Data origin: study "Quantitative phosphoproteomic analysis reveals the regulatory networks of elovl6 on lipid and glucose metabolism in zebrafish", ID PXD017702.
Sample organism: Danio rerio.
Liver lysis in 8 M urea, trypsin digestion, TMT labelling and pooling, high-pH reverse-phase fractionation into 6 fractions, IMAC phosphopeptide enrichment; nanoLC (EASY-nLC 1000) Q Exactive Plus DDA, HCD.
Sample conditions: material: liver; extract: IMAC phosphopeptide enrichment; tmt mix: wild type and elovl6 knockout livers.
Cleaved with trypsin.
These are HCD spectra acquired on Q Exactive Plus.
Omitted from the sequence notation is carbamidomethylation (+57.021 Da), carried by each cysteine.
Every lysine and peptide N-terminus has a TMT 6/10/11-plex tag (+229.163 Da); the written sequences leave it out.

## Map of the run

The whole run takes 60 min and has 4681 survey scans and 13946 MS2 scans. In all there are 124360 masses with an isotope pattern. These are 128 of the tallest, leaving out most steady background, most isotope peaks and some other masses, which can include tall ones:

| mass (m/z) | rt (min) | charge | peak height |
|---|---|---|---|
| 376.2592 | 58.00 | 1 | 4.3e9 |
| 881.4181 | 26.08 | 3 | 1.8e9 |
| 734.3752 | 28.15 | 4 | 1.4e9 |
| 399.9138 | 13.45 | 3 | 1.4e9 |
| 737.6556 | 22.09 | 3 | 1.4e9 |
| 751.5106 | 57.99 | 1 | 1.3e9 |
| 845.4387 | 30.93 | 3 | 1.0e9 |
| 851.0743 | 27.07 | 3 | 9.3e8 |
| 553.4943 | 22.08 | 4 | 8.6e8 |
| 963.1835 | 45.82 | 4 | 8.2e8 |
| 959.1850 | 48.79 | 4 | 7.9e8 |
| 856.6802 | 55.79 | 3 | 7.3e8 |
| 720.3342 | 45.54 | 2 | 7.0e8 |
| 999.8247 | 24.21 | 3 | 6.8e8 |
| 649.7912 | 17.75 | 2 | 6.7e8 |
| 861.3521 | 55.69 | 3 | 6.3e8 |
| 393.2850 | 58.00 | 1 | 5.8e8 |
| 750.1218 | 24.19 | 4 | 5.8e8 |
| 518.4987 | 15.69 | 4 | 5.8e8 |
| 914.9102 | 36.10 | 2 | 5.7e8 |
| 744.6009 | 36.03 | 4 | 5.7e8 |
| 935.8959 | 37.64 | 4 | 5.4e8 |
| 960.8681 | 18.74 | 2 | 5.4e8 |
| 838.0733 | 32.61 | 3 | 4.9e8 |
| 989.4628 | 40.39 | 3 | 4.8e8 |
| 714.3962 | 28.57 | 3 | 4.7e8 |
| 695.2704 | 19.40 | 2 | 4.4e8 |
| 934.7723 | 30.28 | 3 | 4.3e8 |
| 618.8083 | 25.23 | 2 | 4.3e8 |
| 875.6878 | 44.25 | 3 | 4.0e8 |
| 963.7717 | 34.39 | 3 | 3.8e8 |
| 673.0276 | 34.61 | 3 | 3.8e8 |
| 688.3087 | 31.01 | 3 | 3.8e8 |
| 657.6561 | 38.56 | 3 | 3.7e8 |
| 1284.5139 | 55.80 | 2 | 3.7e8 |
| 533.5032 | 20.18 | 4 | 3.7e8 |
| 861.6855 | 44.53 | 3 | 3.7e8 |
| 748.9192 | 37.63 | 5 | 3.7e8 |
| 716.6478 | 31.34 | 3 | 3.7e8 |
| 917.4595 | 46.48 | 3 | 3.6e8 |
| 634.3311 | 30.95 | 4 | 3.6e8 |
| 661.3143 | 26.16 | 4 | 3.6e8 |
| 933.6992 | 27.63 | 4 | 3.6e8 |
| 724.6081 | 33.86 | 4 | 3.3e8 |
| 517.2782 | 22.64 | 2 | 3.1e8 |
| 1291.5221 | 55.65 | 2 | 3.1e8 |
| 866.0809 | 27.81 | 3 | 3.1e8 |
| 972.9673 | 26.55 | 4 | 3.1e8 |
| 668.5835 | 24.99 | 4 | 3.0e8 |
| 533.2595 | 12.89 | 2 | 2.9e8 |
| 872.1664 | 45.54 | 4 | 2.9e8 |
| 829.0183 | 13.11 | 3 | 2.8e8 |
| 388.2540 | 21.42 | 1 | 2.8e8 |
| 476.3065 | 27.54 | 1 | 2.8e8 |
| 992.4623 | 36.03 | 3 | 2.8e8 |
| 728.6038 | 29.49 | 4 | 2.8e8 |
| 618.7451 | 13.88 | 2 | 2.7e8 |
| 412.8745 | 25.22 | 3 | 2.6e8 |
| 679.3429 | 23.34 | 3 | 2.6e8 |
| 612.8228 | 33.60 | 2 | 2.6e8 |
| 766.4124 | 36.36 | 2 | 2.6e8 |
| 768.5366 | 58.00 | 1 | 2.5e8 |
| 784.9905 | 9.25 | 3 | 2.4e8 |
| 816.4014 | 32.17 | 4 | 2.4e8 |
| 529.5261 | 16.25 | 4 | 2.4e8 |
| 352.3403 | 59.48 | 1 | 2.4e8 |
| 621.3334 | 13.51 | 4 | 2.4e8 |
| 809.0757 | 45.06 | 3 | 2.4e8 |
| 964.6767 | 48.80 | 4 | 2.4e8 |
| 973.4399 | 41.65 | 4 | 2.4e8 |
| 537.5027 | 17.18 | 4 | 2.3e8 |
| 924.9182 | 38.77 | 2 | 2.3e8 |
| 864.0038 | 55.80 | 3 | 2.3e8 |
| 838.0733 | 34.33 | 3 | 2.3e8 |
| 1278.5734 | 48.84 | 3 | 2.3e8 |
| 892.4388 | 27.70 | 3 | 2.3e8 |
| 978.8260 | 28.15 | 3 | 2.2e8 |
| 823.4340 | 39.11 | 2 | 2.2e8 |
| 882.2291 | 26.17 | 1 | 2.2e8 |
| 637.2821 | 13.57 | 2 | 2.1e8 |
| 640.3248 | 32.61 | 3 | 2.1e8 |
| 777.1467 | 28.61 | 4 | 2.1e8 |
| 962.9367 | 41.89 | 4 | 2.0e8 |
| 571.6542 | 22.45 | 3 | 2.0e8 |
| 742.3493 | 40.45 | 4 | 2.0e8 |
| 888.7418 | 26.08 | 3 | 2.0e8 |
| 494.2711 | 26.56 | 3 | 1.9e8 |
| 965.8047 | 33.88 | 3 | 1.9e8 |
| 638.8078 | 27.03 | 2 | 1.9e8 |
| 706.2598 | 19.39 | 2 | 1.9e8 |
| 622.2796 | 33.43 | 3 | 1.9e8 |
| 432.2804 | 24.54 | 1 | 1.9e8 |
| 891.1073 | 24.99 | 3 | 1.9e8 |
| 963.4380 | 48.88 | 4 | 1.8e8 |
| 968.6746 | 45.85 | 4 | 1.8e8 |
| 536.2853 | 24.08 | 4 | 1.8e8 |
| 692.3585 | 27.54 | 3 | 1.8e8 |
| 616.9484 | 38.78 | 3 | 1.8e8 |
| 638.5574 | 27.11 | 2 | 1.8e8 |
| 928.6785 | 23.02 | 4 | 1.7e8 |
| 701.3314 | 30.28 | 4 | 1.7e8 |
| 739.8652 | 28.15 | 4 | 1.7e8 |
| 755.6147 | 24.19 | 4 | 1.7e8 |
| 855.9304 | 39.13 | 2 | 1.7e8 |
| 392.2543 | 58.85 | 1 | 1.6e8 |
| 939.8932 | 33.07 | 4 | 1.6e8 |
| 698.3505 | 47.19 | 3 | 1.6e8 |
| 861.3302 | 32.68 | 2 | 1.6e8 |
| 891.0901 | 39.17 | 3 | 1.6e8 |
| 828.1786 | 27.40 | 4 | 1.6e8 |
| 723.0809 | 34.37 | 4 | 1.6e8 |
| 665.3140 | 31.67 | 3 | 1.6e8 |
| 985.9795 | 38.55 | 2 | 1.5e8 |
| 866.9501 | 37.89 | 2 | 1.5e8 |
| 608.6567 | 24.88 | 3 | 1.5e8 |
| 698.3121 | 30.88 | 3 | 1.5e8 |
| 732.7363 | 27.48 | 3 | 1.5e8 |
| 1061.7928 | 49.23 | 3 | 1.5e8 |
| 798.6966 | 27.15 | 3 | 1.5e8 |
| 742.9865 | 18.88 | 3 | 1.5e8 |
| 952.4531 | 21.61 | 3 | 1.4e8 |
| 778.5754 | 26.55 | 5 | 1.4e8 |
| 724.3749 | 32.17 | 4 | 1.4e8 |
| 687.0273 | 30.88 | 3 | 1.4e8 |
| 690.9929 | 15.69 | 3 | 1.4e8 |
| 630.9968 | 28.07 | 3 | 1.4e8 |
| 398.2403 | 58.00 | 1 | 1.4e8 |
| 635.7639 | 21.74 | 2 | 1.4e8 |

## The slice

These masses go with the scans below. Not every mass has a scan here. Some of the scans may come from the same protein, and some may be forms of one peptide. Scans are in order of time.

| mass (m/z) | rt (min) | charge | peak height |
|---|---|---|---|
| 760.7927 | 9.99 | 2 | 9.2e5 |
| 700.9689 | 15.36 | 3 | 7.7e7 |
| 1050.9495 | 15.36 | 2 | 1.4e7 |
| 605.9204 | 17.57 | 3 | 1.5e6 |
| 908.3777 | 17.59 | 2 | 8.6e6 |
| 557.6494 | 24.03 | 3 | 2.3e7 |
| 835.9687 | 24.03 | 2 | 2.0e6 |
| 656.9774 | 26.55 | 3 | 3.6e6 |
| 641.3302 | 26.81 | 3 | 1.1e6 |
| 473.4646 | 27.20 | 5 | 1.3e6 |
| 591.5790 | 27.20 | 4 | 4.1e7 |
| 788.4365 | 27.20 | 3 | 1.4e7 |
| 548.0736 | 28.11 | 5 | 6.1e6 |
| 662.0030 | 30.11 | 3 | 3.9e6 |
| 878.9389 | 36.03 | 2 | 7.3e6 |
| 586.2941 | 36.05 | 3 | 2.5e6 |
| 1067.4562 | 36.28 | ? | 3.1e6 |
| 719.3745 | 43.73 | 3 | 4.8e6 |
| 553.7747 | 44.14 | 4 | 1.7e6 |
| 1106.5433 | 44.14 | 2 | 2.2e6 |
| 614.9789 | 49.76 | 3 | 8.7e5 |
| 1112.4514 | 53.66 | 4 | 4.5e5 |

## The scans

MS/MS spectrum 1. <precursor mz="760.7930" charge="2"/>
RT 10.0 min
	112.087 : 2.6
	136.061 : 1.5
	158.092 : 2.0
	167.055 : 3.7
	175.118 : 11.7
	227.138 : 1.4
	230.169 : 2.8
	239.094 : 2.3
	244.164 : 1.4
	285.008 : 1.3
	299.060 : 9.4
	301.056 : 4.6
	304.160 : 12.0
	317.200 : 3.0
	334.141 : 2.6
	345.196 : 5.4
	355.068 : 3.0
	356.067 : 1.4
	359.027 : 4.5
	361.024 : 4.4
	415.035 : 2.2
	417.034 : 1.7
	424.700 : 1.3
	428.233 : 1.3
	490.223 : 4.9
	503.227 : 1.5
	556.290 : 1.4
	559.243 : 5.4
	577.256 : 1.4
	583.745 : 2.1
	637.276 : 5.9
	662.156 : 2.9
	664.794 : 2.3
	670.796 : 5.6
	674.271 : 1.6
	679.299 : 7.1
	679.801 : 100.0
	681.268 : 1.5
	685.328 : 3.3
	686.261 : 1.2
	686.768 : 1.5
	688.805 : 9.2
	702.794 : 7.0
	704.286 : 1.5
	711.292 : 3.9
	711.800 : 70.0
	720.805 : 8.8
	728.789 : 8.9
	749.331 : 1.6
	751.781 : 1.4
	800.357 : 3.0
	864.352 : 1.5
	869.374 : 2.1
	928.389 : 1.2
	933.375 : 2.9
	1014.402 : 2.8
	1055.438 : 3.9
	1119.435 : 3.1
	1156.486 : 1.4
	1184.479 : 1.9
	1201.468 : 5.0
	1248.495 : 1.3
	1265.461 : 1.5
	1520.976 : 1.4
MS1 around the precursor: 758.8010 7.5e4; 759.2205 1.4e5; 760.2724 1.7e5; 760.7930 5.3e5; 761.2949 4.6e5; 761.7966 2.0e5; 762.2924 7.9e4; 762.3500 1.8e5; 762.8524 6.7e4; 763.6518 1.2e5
Matched peaks: 175.118 -> y1; 304.160 -> y2; 490.223 -> y4; 345.196 -> b1; 749.331 -> b4; 864.352 -> b5; 158.092 -> y1-NH3; 559.243 -> y5-H3PO4; 674.271 -> y6-H3PO4; 428.233 -> b2-CH4SO; 556.290 -> b3-CH4SO; 685.328 -> b4-CH4SO; 800.357 -> b5-CH4SO; 933.375 -> b6-H3PO4; 1119.435 -> b8-H3PO4; 1248.495 -> b9-H3PO4; 317.200 -> a1; 711.800 -> p-H3PO4(2+); 728.789 -> p-CH4SO(2+); 751.781 -> p-H2O(2+); 112.087 -> immonium R-NH3; 230.169 -> cleaved tag
Best hit: DM(+15.99)QEDS(+79.97)GEER, confident
Protein: RNA polymerase II-associated factor 1 homolog (paf1, Q4U0S5)

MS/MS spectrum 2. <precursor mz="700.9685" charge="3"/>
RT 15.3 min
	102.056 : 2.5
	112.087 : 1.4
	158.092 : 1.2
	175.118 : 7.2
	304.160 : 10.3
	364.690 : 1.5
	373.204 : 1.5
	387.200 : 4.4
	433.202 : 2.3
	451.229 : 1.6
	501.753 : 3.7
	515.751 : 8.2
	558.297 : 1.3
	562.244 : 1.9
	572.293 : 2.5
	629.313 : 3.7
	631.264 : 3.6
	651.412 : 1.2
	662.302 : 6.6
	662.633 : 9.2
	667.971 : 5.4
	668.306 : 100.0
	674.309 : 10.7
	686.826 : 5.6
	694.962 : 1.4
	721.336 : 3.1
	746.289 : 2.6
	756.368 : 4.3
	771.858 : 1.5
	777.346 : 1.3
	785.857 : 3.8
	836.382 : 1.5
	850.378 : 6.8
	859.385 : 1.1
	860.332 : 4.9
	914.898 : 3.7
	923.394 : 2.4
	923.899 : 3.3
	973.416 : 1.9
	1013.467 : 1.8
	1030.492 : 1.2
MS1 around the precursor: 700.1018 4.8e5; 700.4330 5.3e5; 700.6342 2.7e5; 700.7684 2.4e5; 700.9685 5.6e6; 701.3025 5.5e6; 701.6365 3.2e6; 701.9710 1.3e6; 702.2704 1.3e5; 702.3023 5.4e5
Matched peaks: 175.118 -> y1; 304.160 -> y2; 433.202 -> y3; 562.244 -> y4; 387.200 -> b4(2+); 451.229 -> b5(2+); 1030.492 -> b6; 515.751 -> b6(2+); 572.293 -> b7(2+); 629.313 -> b8(2+); 686.826 -> b9(2+); 158.092 -> y1-NH3; 631.264 -> y5-H3PO4; 746.289 -> y6-H3PO4; 860.332 -> y7-H3PO4; 973.416 -> y8-H3PO4; 756.368 -> b4-NH3; 1013.467 -> b6-NH3; 721.336 -> b10-H3PO4(2+); 785.857 -> b11-H3PO4(2+); 850.378 -> b12-H3PO4(2+); 914.898 -> b13-H3PO4(2+); 668.306 -> p-H3PO4(3+); 694.962 -> p-H2O(3+); 102.056 -> immonium E; 112.087 -> immonium R-NH3
Best hit: EREEQEINDS(+79.97)EEER, confident
Protein: Heterogeneous nuclear ribonucleoproteins C1/C2 isoform X1 (hnrnpc, A0AB32TXW0)

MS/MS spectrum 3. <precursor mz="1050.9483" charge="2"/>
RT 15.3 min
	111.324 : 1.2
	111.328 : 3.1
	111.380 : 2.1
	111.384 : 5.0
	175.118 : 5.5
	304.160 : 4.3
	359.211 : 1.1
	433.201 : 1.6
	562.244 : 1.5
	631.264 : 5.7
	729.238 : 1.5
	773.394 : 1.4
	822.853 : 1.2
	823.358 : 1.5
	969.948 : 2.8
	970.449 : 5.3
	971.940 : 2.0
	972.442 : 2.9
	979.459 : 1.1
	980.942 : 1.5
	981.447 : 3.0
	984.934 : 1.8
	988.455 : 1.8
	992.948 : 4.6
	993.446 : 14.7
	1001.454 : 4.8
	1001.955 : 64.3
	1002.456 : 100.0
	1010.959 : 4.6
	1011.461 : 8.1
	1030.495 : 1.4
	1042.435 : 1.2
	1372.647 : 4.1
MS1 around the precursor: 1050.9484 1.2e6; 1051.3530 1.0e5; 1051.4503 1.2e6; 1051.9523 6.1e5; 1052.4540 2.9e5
The same neutral mass as scan 2, at another charge and at about the same time. The peaks in common include that scan's b6, y1, y2, y3 and y4.
Matched peaks: 175.118 -> y1; 304.160 -> y2; 433.201 -> y3; 562.244 -> y4; 729.238 -> y5; 359.211 -> b1; 773.394 -> b4; 1030.495 -> b6; 1372.647 -> b9; 631.264 -> y5-H3PO4; 822.853 -> y13-H3PO4(2+); 1001.955 -> p-H3PO4(2+); 1042.435 -> p-NH3(2+); 823.358 -> y13-H3PO4(2+) iso1; 1002.456 -> p-H3PO4(2+) iso1
Best hit: EREEQEINDS(+79.97)EEER, confident
Protein: Heterogeneous nuclear ribonucleoproteins C1/C2 isoform X1 (hnrnpc, A0AB32TXW0)

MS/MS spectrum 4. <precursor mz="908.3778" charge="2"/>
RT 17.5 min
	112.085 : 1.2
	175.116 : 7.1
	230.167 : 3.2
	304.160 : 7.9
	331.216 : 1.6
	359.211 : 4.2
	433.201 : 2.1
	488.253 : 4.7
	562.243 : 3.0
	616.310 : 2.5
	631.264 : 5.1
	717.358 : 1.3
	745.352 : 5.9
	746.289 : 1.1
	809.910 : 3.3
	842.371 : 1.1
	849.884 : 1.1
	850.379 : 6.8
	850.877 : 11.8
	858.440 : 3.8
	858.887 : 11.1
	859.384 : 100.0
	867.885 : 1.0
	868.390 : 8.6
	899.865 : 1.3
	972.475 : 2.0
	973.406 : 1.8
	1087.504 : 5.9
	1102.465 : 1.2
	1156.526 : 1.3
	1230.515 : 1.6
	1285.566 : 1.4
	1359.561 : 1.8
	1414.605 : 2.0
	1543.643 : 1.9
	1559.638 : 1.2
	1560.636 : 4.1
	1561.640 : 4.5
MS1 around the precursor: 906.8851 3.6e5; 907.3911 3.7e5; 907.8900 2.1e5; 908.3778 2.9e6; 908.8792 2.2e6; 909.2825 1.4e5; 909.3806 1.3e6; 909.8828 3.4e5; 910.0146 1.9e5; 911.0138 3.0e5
Compared with scan 3, the neutral mass is about 285.14 Da lighter. Shared peaks include scan 3's b1, y1, y2, y3 and y4. Moved by the same mass: that scan's b4 to 488.253 (b2 here), b6 to 745.352 (b4 here), b9 to 1087.504 (b7 here).
Matched peaks: 175.116 -> y1; 304.160 -> y2; 433.201 -> y3; 562.243 -> y4; 359.211 -> b1; 488.253 -> b2; 616.310 -> b3; 745.352 -> b4; 858.440 -> b5; 972.475 -> b6; 1087.504 -> b7; 631.264 -> y5-H3PO4; 746.289 -> y6-H3PO4; 1102.465 -> y9-H3PO4; 1230.515 -> y10-H3PO4; 1359.561 -> y11-H3PO4; 1156.526 -> b8-H3PO4; 1285.566 -> b9-H3PO4; 1414.605 -> b10-H3PO4; 1543.643 -> b11-H3PO4; 331.216 -> a1; 717.358 -> a4; 859.384 -> p-H3PO4(2+); 899.865 -> p-NH3(2+); 112.085 -> immonium R-NH3; 230.167 -> cleaved tag
Best hit: EEQEINDS(+79.97)EEER, confident
Protein: Heterogeneous nuclear ribonucleoproteins C1/C2 isoform X1 (hnrnpc, A0AB32TXW0)

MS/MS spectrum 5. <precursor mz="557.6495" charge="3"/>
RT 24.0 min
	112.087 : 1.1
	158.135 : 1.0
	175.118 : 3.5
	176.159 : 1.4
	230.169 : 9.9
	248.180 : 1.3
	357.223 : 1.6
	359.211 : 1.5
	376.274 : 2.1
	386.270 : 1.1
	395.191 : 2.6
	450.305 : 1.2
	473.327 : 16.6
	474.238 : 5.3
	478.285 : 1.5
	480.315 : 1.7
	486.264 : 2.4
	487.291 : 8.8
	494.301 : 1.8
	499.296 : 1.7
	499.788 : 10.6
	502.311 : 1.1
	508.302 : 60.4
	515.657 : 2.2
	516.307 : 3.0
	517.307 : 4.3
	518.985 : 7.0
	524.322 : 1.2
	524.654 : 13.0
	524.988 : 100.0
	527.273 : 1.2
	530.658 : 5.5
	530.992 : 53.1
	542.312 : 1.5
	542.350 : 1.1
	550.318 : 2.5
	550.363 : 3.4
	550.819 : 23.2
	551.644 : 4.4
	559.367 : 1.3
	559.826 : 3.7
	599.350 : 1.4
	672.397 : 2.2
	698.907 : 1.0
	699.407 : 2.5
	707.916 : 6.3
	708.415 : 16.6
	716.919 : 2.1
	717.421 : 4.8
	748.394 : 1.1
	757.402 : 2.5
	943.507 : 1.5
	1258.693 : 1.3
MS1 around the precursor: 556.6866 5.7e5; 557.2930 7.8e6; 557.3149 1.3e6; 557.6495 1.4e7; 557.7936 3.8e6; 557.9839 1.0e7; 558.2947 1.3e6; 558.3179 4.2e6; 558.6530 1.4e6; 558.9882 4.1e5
Matched peaks: 376.274 -> y1; 473.327 -> y2; 499.296 -> y4(2+); 599.350 -> y6(2+); 359.211 -> b1; 474.238 -> b2; 516.307 -> b5(2+); 542.350 -> y3-H3PO4; 450.305 -> y4-H3PO4(2+); 550.363 -> y6-H3PO4(2+); 550.819 -> b6-H3PO4(2+); 524.988 -> p-H3PO4(3+); 551.644 -> p-H2O(3+); 230.169 -> cleaved tag
Best hit: EDLSKS(+79.97)PK, confident
Protein: Rho guanine nucleotide exchange factor 7b isoform X2 (arhgef7b, A0A8M9Q952)

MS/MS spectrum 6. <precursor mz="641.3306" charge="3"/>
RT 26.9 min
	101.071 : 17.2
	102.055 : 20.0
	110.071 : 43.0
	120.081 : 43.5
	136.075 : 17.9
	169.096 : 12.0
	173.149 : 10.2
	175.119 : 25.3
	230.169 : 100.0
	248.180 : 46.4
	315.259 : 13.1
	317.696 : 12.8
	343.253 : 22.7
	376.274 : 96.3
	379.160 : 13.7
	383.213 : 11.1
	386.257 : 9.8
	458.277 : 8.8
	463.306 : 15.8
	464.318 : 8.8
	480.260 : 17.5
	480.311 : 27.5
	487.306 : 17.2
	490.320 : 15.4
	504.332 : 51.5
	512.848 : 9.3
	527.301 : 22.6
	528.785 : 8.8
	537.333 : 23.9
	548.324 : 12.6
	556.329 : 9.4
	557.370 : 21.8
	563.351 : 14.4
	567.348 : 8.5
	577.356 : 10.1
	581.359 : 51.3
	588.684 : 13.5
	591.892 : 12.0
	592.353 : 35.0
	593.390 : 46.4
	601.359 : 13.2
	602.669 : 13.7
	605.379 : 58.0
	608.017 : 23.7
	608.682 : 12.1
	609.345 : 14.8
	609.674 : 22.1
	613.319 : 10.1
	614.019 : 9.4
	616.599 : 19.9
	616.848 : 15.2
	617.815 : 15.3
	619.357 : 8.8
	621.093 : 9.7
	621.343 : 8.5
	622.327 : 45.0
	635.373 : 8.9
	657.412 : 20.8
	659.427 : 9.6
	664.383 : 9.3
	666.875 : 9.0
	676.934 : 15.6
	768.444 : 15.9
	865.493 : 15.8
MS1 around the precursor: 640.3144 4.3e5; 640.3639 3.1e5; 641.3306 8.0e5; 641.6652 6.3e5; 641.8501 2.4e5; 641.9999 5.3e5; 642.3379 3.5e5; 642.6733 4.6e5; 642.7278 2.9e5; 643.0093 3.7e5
Matched peaks: 376.274 -> y1; 504.332 -> y2; 605.379 -> y3; 768.444 -> y4; 865.493 -> y5; 343.253 -> b1; 480.311 -> b2; 581.359 -> b3; 487.306 -> y2-NH3; 622.327 -> y9-H3PO4(2+); 563.351 -> b3-H2O; 480.260 -> b7-H3PO4(2+); 528.785 -> b8-H3PO4(2+); 315.259 -> a1; 101.071 -> immonium Q; 110.071 -> immonium H; 136.075 -> immonium Y; 230.169 -> cleaved tag
Best hit: IHTPPDS(+79.97)PYTQK, confident
Protein: Par-3 family cell polarity regulator alpha, b isoform 1 (pard3ab, A0AB13A9K4)

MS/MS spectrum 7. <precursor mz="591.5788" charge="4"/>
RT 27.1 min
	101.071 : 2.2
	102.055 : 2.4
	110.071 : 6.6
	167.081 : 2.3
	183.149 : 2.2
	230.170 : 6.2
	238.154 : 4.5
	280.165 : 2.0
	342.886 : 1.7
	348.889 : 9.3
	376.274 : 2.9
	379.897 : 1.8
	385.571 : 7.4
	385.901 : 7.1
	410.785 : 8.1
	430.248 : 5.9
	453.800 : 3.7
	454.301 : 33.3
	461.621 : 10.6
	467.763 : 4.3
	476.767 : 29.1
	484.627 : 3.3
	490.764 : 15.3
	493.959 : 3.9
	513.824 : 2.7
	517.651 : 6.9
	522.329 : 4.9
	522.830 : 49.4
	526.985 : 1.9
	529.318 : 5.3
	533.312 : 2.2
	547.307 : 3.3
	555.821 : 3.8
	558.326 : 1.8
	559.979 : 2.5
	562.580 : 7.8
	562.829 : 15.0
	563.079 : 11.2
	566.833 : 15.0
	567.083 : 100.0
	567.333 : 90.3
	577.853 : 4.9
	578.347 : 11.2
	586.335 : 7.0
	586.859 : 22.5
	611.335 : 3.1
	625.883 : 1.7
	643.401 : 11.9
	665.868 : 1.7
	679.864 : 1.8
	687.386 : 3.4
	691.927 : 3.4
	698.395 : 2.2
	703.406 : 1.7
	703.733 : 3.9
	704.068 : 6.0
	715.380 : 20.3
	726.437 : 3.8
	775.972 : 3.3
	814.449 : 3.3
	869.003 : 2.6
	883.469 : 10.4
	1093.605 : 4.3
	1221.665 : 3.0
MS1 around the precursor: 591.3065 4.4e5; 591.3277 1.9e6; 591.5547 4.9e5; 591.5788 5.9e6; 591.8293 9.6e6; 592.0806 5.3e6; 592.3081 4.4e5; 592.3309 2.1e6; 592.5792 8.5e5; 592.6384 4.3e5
Matched peaks: 376.274 -> y1; 410.785 -> y3(2+); 454.301 -> y4(2+); 522.830 -> y5(2+); 348.889 -> y5(3+); 586.859 -> y6(2+); 643.401 -> y7(2+); 691.927 -> y8(2+); 461.621 -> y8(3+); 430.248 -> b2; 529.318 -> b3; 586.335 -> b4; 715.380 -> b5; 814.449 -> b6; 513.824 -> y5-H2O(2+); 577.853 -> y6-H2O(2+); 578.347 -> y6-NH3(2+); 726.437 -> y9-H3PO4(2+); 775.972 -> y10-H3PO4(2+); 869.003 -> y12-H3PO4(2+); 883.469 -> b7-H3PO4; 1093.605 -> b9-H3PO4; 1221.665 -> b10-H3PO4; 679.864 -> b11-H3PO4(2+); 687.386 -> a5; 567.083 -> p-H3PO4(4+); 101.071 -> immonium Q; 102.055 -> immonium E; 110.071 -> immonium H; 230.170 -> cleaved tag; 567.333 -> p-H3PO4(4+) iso1
Best hit: AEVGEVS(+79.97)PLQHSSKK, confident
Protein: Heterogeneous nuclear ribonucleoproteins C1/C2 isoform X1 (hnrnpc, A0AB32TXW0)

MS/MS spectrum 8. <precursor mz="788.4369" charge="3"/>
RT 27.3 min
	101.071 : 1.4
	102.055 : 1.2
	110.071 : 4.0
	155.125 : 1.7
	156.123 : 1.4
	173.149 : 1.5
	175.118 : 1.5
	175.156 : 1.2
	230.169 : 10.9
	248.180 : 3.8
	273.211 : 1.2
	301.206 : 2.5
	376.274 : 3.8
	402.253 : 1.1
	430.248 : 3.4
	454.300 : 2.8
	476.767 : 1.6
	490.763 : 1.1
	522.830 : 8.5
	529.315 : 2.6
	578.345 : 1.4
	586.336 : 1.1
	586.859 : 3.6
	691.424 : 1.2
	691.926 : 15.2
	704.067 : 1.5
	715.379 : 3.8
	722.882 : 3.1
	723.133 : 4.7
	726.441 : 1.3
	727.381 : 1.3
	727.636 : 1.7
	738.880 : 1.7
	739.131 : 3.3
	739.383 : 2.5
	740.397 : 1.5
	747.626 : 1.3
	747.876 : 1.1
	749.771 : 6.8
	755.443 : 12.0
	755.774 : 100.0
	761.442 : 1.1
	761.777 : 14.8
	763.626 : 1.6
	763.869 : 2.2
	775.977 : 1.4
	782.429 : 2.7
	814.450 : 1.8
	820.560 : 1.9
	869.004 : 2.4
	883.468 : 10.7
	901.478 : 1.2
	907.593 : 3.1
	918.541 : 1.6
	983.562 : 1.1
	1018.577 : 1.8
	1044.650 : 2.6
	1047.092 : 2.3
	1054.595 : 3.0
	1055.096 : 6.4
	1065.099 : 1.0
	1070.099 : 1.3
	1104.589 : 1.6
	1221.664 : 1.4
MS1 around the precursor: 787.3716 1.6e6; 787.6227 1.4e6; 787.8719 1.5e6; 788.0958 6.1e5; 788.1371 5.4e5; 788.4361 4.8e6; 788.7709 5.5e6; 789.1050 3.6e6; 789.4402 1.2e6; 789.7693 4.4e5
Same neutral mass as scan 7, in a different charge state and at about the same time. Shared peaks include scan 7's b4, b5, b6, y1, y4(2+), y5(2+), y6(2+) and y8(2+).
Matched peaks: 376.274 -> y1; 820.560 -> y3; 907.593 -> y4; 454.300 -> y4(2+); 1044.650 -> y5; 522.830 -> y5(2+); 586.859 -> y6(2+); 691.926 -> y8(2+); 301.206 -> b1; 430.248 -> b2; 529.315 -> b3; 586.336 -> b4; 715.379 -> b5; 814.450 -> b6; 578.345 -> y6-NH3(2+); 726.441 -> y9-H3PO4(2+); 775.977 -> y10-H3PO4(2+); 869.004 -> y12-H3PO4(2+); 918.541 -> y13-H3PO4(2+); 883.468 -> b7-H3PO4; 1221.664 -> b10-H3PO4; 273.211 -> a1; 402.253 -> a2; 755.774 -> p-H3PO4(3+); 782.429 -> p-H2O(3+); 101.071 -> immonium Q; 102.055 -> immonium E; 110.071 -> immonium H; 230.169 -> cleaved tag
Best hit: AEVGEVS(+79.97)PLQHSSKK, confident
Protein: Heterogeneous nuclear ribonucleoproteins C1/C2 isoform X1 (hnrnpc, A0AB32TXW0)

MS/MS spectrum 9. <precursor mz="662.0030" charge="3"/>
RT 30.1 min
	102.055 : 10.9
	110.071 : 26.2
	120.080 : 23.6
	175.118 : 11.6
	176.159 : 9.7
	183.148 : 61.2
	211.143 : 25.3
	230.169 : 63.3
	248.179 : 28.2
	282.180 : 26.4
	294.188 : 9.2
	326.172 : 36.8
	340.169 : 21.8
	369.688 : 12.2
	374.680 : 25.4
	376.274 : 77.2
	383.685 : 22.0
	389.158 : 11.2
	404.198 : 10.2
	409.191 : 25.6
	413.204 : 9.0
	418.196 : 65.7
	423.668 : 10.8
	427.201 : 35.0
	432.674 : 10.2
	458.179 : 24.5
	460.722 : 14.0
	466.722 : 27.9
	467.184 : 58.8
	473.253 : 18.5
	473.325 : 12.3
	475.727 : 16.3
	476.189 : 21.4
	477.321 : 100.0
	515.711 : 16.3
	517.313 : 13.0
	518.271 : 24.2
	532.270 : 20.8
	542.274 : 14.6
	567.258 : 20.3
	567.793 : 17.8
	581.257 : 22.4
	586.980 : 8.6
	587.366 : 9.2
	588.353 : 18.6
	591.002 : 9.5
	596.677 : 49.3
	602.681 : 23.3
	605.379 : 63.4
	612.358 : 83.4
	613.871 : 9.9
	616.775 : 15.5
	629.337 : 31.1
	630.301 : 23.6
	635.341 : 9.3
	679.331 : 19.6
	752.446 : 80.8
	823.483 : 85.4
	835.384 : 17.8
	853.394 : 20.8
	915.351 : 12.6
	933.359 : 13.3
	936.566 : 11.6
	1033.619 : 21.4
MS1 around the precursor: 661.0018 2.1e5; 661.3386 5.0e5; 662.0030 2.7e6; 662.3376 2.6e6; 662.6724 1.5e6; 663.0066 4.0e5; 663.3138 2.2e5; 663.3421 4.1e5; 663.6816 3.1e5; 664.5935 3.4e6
Matched peaks: 376.274 -> y1; 477.321 -> y2; 605.379 -> y3; 752.446 -> y4; 823.483 -> y5; 936.566 -> y6; 1033.619 -> y7; 517.313 -> y7(2+); 473.253 -> b2; 389.158 -> b4(2+); 432.674 -> b5(2+); 476.189 -> b6(2+); 581.257 -> b8(2+); 616.775 -> b9(2+); 587.366 -> y3-H2O; 588.353 -> y3-NH3; 294.188 -> y3-H2O(2+); 542.274 -> b3-H3PO4; 679.331 -> b4-H3PO4; 340.169 -> b4-H3PO4(2+); 383.685 -> b5-H3PO4(2+); 423.668 -> b5-H2O(2+); 853.394 -> b6-H3PO4; 933.359 -> b6-H2O; 427.201 -> b6-H3PO4(2+); 467.184 -> b6-H2O(2+); 475.727 -> b7-H3PO4(2+); 515.711 -> b7-H2O(2+); 532.270 -> b8-H3PO4(2+); 567.793 -> b9-H3PO4(2+); 629.337 -> p-H3PO4(3+); 183.148 -> internal PI-CO; 211.143 -> internal PI; 282.180 -> internal PIA; 110.071 -> immonium H; 120.080 -> immonium F; 230.169 -> cleaved tag
Best hit: QDS(+79.97)HSSPIAFQTK, confident
Protein: Integrator complex subunit 12 (ints12, Q6IQU7)

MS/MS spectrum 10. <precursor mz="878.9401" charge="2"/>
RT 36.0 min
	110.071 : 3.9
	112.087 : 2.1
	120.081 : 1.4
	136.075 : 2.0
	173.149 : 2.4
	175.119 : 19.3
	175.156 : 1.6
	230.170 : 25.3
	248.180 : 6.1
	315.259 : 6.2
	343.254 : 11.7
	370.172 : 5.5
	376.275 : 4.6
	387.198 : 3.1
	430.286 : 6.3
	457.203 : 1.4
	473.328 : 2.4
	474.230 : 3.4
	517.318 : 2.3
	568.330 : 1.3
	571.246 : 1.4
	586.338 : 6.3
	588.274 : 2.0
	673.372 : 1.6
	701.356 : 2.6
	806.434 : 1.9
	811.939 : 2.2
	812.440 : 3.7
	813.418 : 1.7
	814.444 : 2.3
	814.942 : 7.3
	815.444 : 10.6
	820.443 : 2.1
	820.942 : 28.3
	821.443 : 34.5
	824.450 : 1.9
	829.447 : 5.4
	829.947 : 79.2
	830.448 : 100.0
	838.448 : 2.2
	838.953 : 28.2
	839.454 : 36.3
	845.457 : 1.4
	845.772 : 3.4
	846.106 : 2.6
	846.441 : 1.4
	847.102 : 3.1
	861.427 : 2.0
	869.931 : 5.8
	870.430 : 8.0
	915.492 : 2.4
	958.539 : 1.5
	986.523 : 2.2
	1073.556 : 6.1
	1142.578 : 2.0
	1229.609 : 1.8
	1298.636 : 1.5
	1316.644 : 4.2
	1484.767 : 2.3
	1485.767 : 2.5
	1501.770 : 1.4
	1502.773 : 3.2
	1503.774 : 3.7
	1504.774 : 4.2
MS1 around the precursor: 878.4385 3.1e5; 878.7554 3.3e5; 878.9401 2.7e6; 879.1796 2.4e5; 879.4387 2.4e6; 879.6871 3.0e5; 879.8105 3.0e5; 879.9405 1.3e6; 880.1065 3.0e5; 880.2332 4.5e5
Matched peaks: 175.119 -> y1; 387.198 -> y3; 474.230 -> y4; 588.274 -> y5; 701.356 -> y6; 814.444 -> y7; 915.492 -> y8; 986.523 -> y9; 1073.556 -> y10; 343.254 -> b1; 430.286 -> b2; 517.318 -> b3; 370.172 -> y3-NH3; 457.203 -> y4-NH3; 571.246 -> y5-NH3; 1142.578 -> y11-H3PO4; 1229.609 -> y12-H3PO4; 1316.644 -> y13-H3PO4; 586.338 -> b4-H3PO4; 673.372 -> b5-H3PO4; 845.457 -> b7-H3PO4; 958.539 -> b8-H3PO4; 1484.767 -> b13-H3PO4; 315.259 -> a1; 829.947 -> p-H3PO4(2+); 869.931 -> p-H2O(2+); 870.430 -> p-NH3(2+); 112.087 -> immonium R-NH3; 230.170 -> cleaved tag; 830.448 -> p-H3PO4(2+) iso1; 1485.767 -> b13-H3PO4 iso1
Best hit: LSSS(+79.97)SATLLNSPDR, fairly confident
Protein: Ensconsin isoform X1 (map7b, A0AB32TG86)

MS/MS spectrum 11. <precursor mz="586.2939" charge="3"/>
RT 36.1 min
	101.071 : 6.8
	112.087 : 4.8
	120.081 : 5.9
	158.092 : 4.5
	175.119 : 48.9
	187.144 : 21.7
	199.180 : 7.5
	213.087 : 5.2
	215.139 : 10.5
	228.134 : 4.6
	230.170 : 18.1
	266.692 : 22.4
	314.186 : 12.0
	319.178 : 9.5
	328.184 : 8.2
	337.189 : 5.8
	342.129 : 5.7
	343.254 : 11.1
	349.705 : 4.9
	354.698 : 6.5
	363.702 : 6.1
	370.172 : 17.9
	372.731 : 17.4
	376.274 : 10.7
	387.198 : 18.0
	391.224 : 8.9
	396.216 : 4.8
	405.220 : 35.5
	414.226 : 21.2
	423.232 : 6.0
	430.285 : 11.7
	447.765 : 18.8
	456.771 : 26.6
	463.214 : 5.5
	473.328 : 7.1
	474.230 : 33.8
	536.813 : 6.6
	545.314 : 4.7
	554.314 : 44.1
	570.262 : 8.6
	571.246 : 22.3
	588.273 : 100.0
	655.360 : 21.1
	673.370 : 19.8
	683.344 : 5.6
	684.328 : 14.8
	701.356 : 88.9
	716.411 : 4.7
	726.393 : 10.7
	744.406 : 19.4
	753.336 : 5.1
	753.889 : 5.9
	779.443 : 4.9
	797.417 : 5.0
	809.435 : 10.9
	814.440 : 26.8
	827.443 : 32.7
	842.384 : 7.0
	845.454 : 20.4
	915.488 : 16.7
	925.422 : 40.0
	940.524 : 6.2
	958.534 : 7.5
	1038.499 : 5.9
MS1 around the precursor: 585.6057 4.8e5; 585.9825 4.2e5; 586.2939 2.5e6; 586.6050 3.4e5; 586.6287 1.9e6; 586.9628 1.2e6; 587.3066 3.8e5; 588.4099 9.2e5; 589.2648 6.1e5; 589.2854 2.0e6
Matched peaks: 175.119 -> y1; 387.198 -> y3; 474.230 -> y4; 588.273 -> y5; 701.356 -> y6; 814.440 -> y7; 915.488 -> y8; 343.254 -> b1; 430.285 -> b2; 842.384 -> b6; 158.092 -> y1-NH3; 370.172 -> y3-NH3; 570.262 -> y5-H2O; 571.246 -> y5-NH3; 683.344 -> y6-H2O; 797.417 -> y7-NH3; 673.370 -> b5-H3PO4; 753.336 -> b5-H2O; 744.406 -> b6-H3PO4; 845.454 -> b7-H3PO4; 925.422 -> b7-H2O; 958.534 -> b8-H3PO4; 1038.499 -> b8-H2O; 187.144 -> internal TL-CO; 213.087 -> internal PD; 215.139 -> internal TL; 228.134 -> internal LN; 112.087 -> immonium R-NH3; 230.170 -> cleaved tag
Best hit: LSS(+79.97)SSATLLNSPDR, tentative; or LSSSS(+79.97)ATLLNSPDR, tentative; or LSSS(+79.97)SATLLNSPDR, doubtful
Protein: Ensconsin isoform X1 (map7b, A0AB32TG86)

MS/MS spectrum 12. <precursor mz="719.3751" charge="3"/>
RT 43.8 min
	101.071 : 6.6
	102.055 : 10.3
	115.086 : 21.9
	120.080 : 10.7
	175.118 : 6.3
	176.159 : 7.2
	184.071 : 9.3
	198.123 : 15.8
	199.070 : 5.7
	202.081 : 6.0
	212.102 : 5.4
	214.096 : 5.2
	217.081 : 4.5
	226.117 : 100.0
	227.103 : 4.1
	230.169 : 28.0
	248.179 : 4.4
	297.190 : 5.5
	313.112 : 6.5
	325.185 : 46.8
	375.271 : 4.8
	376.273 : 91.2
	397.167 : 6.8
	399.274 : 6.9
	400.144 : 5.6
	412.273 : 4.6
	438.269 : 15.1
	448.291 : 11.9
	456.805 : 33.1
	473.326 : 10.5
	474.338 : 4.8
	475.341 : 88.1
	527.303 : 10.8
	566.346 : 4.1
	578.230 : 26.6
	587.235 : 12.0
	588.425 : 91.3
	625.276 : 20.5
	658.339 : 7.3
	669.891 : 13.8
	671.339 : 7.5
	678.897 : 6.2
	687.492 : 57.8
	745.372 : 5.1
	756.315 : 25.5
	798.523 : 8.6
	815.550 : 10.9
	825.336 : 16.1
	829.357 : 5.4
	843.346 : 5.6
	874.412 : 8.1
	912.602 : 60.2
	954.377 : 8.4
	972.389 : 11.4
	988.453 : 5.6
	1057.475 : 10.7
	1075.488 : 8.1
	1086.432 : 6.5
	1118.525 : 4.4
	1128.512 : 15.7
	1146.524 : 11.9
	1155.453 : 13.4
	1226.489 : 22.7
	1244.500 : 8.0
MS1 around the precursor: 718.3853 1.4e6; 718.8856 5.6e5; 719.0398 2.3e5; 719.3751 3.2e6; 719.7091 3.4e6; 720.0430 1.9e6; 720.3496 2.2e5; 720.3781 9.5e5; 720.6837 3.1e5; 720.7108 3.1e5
Matched peaks: 376.273 -> y1; 475.341 -> y2; 588.425 -> y3; 687.492 -> y4; 815.550 -> y5; 912.602 -> y6; 456.805 -> y6(2+); 397.167 -> b1; 625.276 -> b3; 756.315 -> b4; 843.346 -> b5; 972.389 -> b6; 1086.432 -> b7; 1244.500 -> b9; 798.523 -> y5-NH3; 448.291 -> y6-NH3(2+); 412.273 -> b2-H3PO4; 527.303 -> b3-H3PO4; 658.339 -> b4-H3PO4; 745.372 -> b5-H3PO4; 825.336 -> b5-H2O; 874.412 -> b6-H3PO4; 954.377 -> b6-H2O; 988.453 -> b7-H3PO4; 1075.488 -> b8-H3PO4; 1155.453 -> b8-H2O; 1146.524 -> b9-H3PO4; 1226.489 -> b9-H2O; 184.071 -> internal NS-H2O; 198.123 -> internal PQ-CO; 199.070 -> internal SE-H2O; 202.081 -> internal NS; 217.081 -> internal SE; 226.117 -> internal PQ; 325.185 -> internal PQV; 438.269 -> internal PQVL; 101.071 -> immonium Q; 102.055 -> immonium E; 230.169 -> cleaved tag
Best hit: S(+79.97)LDMSENSAPQVLVK, confident
Protein: Rho guanine nucleotide exchange factor 7b isoform X2 (arhgef7b, A0A8M9Q952)

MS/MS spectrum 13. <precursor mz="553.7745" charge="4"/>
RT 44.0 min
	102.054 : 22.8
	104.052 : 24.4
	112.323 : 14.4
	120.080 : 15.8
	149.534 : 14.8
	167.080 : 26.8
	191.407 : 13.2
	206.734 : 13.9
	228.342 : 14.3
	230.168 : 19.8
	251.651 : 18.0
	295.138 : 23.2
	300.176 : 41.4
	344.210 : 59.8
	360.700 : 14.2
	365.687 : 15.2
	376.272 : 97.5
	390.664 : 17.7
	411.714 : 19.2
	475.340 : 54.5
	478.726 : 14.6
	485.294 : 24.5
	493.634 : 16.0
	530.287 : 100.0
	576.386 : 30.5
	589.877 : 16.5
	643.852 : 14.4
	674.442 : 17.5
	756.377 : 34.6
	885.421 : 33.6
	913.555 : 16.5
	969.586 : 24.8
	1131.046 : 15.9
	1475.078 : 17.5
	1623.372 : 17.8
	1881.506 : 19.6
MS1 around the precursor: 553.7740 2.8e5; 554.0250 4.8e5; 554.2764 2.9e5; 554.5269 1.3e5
Matched peaks: 376.272 -> y1; 475.340 -> y2; 576.386 -> y3; 344.210 -> b1; 530.287 -> b2; 756.377 -> b4; 885.421 -> b5; 411.714 -> y5-H2O(2+); 969.586 -> y8-H3PO4; 485.294 -> y8-H3PO4(2+); 102.054 -> immonium E; 104.052 -> immonium M; 230.168 -> cleaved tag
Best hit: NWPEEMEGGIS(+79.97)PTVK, confident
Protein: Nuclear factor 1 C-type isoform X1 (nfic, A0AC58G9I3)

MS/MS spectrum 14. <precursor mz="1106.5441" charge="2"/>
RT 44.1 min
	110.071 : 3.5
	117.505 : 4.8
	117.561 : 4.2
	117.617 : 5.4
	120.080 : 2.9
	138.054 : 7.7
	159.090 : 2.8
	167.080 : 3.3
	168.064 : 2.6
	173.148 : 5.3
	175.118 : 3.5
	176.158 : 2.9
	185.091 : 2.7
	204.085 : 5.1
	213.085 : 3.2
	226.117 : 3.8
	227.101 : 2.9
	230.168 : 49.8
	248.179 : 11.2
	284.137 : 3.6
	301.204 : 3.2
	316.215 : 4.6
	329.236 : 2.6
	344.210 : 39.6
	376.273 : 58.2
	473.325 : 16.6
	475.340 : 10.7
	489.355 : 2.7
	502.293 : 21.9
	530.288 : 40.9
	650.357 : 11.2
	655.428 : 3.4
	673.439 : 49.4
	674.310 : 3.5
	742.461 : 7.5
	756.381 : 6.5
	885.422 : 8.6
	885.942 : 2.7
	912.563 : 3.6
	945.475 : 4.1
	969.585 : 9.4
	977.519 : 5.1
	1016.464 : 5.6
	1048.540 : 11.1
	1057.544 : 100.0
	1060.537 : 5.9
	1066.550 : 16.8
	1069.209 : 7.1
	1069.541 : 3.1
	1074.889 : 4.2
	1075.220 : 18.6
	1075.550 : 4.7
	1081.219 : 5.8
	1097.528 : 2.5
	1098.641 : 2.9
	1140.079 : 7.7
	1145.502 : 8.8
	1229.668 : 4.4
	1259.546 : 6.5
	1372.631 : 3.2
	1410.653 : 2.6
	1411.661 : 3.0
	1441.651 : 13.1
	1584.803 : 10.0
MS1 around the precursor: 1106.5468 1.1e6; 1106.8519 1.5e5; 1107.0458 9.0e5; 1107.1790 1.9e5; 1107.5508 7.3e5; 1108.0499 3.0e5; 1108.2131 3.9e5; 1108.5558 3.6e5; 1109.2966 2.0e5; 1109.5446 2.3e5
Same neutral mass as scan 13, at another charge and at about the same time. The peaks in common include scan 13's b1, b2, b4, b5, y1 and y2.
Matched peaks: 376.273 -> y1; 475.340 -> y2; 673.439 -> y4; 344.210 -> b1; 530.288 -> b2; 756.381 -> b4; 885.422 -> b5; 1016.464 -> b6; 1145.502 -> b7; 1259.546 -> b9; 1372.631 -> b10; 655.428 -> y4-H2O; 742.461 -> y5-H3PO4; 912.563 -> y7-H3PO4; 969.585 -> y8-H3PO4; 1229.668 -> y10-H3PO4; 1584.803 -> y13-H3PO4; 885.942 -> y14-H3PO4(2+); 1441.651 -> b11-H3PO4; 316.215 -> a1; 502.293 -> a2; 1057.544 -> p-H3PO4(2+); 1097.528 -> p-H2O(2+); 227.101 -> internal PE; 284.137 -> internal WP; 159.090 -> immonium W; 230.168 -> cleaved tag
Best hit: NWPEEMEGGIS(+79.97)PTVK, confident
Protein: Nuclear factor 1 C-type isoform X1 (nfic, A0AC58G9I3)

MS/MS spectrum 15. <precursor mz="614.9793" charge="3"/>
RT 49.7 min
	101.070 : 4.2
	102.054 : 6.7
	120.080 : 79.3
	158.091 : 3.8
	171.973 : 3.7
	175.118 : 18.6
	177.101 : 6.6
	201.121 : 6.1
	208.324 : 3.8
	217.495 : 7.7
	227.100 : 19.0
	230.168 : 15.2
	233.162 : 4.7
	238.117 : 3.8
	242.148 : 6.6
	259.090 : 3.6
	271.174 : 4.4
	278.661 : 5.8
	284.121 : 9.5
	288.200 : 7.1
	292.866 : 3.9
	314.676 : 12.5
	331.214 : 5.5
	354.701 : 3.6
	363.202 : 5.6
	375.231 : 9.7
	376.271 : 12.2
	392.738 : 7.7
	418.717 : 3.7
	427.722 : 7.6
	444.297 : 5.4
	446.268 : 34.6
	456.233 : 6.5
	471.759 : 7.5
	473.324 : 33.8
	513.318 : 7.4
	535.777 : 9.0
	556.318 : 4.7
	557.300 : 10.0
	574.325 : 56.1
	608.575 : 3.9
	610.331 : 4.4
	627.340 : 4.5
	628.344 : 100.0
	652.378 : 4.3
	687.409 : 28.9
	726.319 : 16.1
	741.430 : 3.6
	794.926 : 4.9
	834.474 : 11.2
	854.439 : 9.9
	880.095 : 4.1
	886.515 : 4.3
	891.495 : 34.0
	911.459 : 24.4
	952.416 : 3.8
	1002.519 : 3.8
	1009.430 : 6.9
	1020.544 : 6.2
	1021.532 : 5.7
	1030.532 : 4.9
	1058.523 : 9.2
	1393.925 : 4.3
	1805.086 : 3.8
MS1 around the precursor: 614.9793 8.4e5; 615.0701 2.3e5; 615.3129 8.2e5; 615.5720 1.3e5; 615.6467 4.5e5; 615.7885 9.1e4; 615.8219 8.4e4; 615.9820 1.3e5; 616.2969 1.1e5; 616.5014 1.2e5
Matched peaks: 175.118 -> y1; 288.200 -> y2; 375.231 -> y3; 446.268 -> y4; 574.325 -> y5; 687.409 -> y6; 834.474 -> y7; 891.495 -> y8; 1020.544 -> y9; 331.214 -> b1; 444.297 -> b2; 726.319 -> b4; 952.416 -> b6; 1009.430 -> b7; 158.091 -> y1-NH3; 271.174 -> y2-NH3; 556.318 -> y5-H2O; 557.300 -> y5-NH3; 278.661 -> y5-H2O(2+); 1002.519 -> y9-H2O; 513.318 -> b3-H3PO4; 628.344 -> b4-H3PO4; 854.439 -> b6-H3PO4; 911.459 -> b7-H3PO4; 1058.523 -> b8-H3PO4; 201.121 -> internal SL; 227.100 -> internal PE; 242.148 -> internal LQ; 284.121 -> internal PEG; 101.070 -> immonium Q; 102.054 -> immonium E; 120.080 -> immonium F; 230.168 -> cleaved tag
Best hit: TLS(+79.97)DPEGFLQASLR, confident
Protein: Rho guanine nucleotide exchange factor 7b isoform X2 (arhgef7b, A0A8M9Q952)

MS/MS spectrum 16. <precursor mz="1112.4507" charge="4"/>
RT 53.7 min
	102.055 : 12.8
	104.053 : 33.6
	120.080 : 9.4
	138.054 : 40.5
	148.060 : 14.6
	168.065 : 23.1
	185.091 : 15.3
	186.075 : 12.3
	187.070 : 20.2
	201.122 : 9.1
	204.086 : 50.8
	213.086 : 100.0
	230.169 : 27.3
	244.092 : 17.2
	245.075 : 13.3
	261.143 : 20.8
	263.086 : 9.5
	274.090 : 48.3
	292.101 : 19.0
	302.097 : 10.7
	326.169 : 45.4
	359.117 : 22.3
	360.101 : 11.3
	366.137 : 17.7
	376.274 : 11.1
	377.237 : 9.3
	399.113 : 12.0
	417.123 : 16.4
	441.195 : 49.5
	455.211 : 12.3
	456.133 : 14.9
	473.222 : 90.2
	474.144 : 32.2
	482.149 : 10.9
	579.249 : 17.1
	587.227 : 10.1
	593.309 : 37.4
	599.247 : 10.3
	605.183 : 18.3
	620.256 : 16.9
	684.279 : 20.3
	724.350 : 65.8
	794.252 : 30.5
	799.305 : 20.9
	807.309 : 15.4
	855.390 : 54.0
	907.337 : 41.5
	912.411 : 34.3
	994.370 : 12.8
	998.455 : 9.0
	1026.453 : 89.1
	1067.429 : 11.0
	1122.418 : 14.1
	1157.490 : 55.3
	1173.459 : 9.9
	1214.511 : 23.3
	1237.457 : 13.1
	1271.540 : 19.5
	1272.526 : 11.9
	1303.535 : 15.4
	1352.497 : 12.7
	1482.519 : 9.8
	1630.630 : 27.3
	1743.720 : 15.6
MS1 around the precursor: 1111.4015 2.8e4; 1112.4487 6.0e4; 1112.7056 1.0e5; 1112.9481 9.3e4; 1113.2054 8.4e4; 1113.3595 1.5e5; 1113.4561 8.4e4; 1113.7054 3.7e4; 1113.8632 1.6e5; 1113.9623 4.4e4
Matched peaks: 148.060 -> y1; 261.143 -> y2; 473.222 -> y4; 620.256 -> y5; 377.237 -> b1; 593.309 -> b3; 724.350 -> b4; 855.390 -> b5; 912.411 -> b6; 1026.453 -> b7; 1157.490 -> b8; 1214.511 -> b9; 1271.540 -> b10; 1630.630 -> b13; 1743.720 -> b14; 455.211 -> y4-H2O; 1303.535 -> y22-H3PO4(2+); 998.455 -> a7; 185.091 -> internal PD-CO; 187.070 -> internal GE; 213.086 -> internal PD; 244.092 -> internal GGE; 245.075 -> internal ED; 263.086 -> internal MM; 302.097 -> internal GED; 326.169 -> internal DLP; 359.117 -> internal GGED; 360.101 -> internal EDD; 417.123 -> internal GEDD; 441.195 -> internal DDLP; 102.055 -> immonium E; 104.053 -> immonium M; 120.080 -> immonium F; 230.169 -> cleaved tag
Best hit: FSEMMGNMGGEDDLPDLDGADDESADS(+79.97)DDEKM(+15.99)PDLE, tentative; or FSEMMGNMGGEDDLPDLDGADDES(+79.97)ADSDDEKM(+15.99)PDLE, doubtful
Protein: Prostaglandin E synthase 3b isoform X1 (ptges3b, A0AC58IJH2)

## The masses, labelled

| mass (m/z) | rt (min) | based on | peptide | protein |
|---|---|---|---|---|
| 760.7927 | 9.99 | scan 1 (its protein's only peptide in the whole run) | DM(+15.99)QEDS(+79.97)GEER | paf1 (rests on one peptide) |
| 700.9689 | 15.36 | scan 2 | EREEQEINDS(+79.97)EEER | hnrnpc |
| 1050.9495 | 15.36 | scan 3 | EREEQEINDS(+79.97)EEER | hnrnpc |
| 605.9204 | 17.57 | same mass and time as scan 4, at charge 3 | EEQEINDS(+79.97)EEER | hnrnpc |
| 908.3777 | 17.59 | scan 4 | EEQEINDS(+79.97)EEER | hnrnpc |
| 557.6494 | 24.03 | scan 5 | EDLSKS(+79.97)PK | arhgef7b |
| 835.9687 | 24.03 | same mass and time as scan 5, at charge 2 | EDLSKS(+79.97)PK | arhgef7b |
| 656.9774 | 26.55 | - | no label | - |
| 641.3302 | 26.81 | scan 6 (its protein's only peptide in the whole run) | IHTPPDS(+79.97)PYTQK | pard3ab (rests on one peptide) |
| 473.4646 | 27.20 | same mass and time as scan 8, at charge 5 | AEVGEVS(+79.97)PLQHSSKK | hnrnpc |
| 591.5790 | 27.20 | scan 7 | AEVGEVS(+79.97)PLQHSSKK | hnrnpc |
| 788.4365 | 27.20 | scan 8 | AEVGEVS(+79.97)PLQHSSKK | hnrnpc |
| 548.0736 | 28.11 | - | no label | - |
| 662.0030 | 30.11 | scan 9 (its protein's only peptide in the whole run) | QDS(+79.97)HSSPIAFQTK | ints12 (rests on one peptide) |
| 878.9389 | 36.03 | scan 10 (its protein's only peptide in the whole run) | LSSS(+79.97)SATLLNSPDR | map7b (rests on one peptide) |
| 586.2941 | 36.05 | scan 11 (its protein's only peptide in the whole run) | LSS(+79.97)SSATLLNSPDR (site uncertain) | map7b (rests on one peptide) |
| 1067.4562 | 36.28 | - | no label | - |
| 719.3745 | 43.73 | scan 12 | S(+79.97)LDMSENSAPQVLVK | arhgef7b |
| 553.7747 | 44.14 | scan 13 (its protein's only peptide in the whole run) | NWPEEMEGGIS(+79.97)PTVK | nfic (rests on one peptide) |
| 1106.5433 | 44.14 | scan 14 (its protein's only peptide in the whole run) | NWPEEMEGGIS(+79.97)PTVK | nfic (rests on one peptide) |
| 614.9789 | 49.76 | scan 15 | TLS(+79.97)DPEGFLQASLR | arhgef7b |
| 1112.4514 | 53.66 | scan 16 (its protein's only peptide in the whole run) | FSEMMGNMGGEDDLPDLDGADDESADS(+79.97)DDEKM(+15.99)PDLE (site uncertain) | ptges3b (rests on one peptide) |

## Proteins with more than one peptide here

- Scans 2, 3, 4, 7 and 8: 3 peptides of Heterogeneous nuclear ribonucleoproteins C1/C2 isoform X1 (hnrnpc, A0AB32TXW0). These scans cover residues 323-337 and 340-353 of its 484 residues.
- Scans 5, 12 and 15: 3 peptides of Rho guanine nucleotide exchange factor 7b isoform X2 (arhgef7b, A0A8M9Q952). These scans cover residues 23-36, 154-168 and 646-653 of its 842 residues.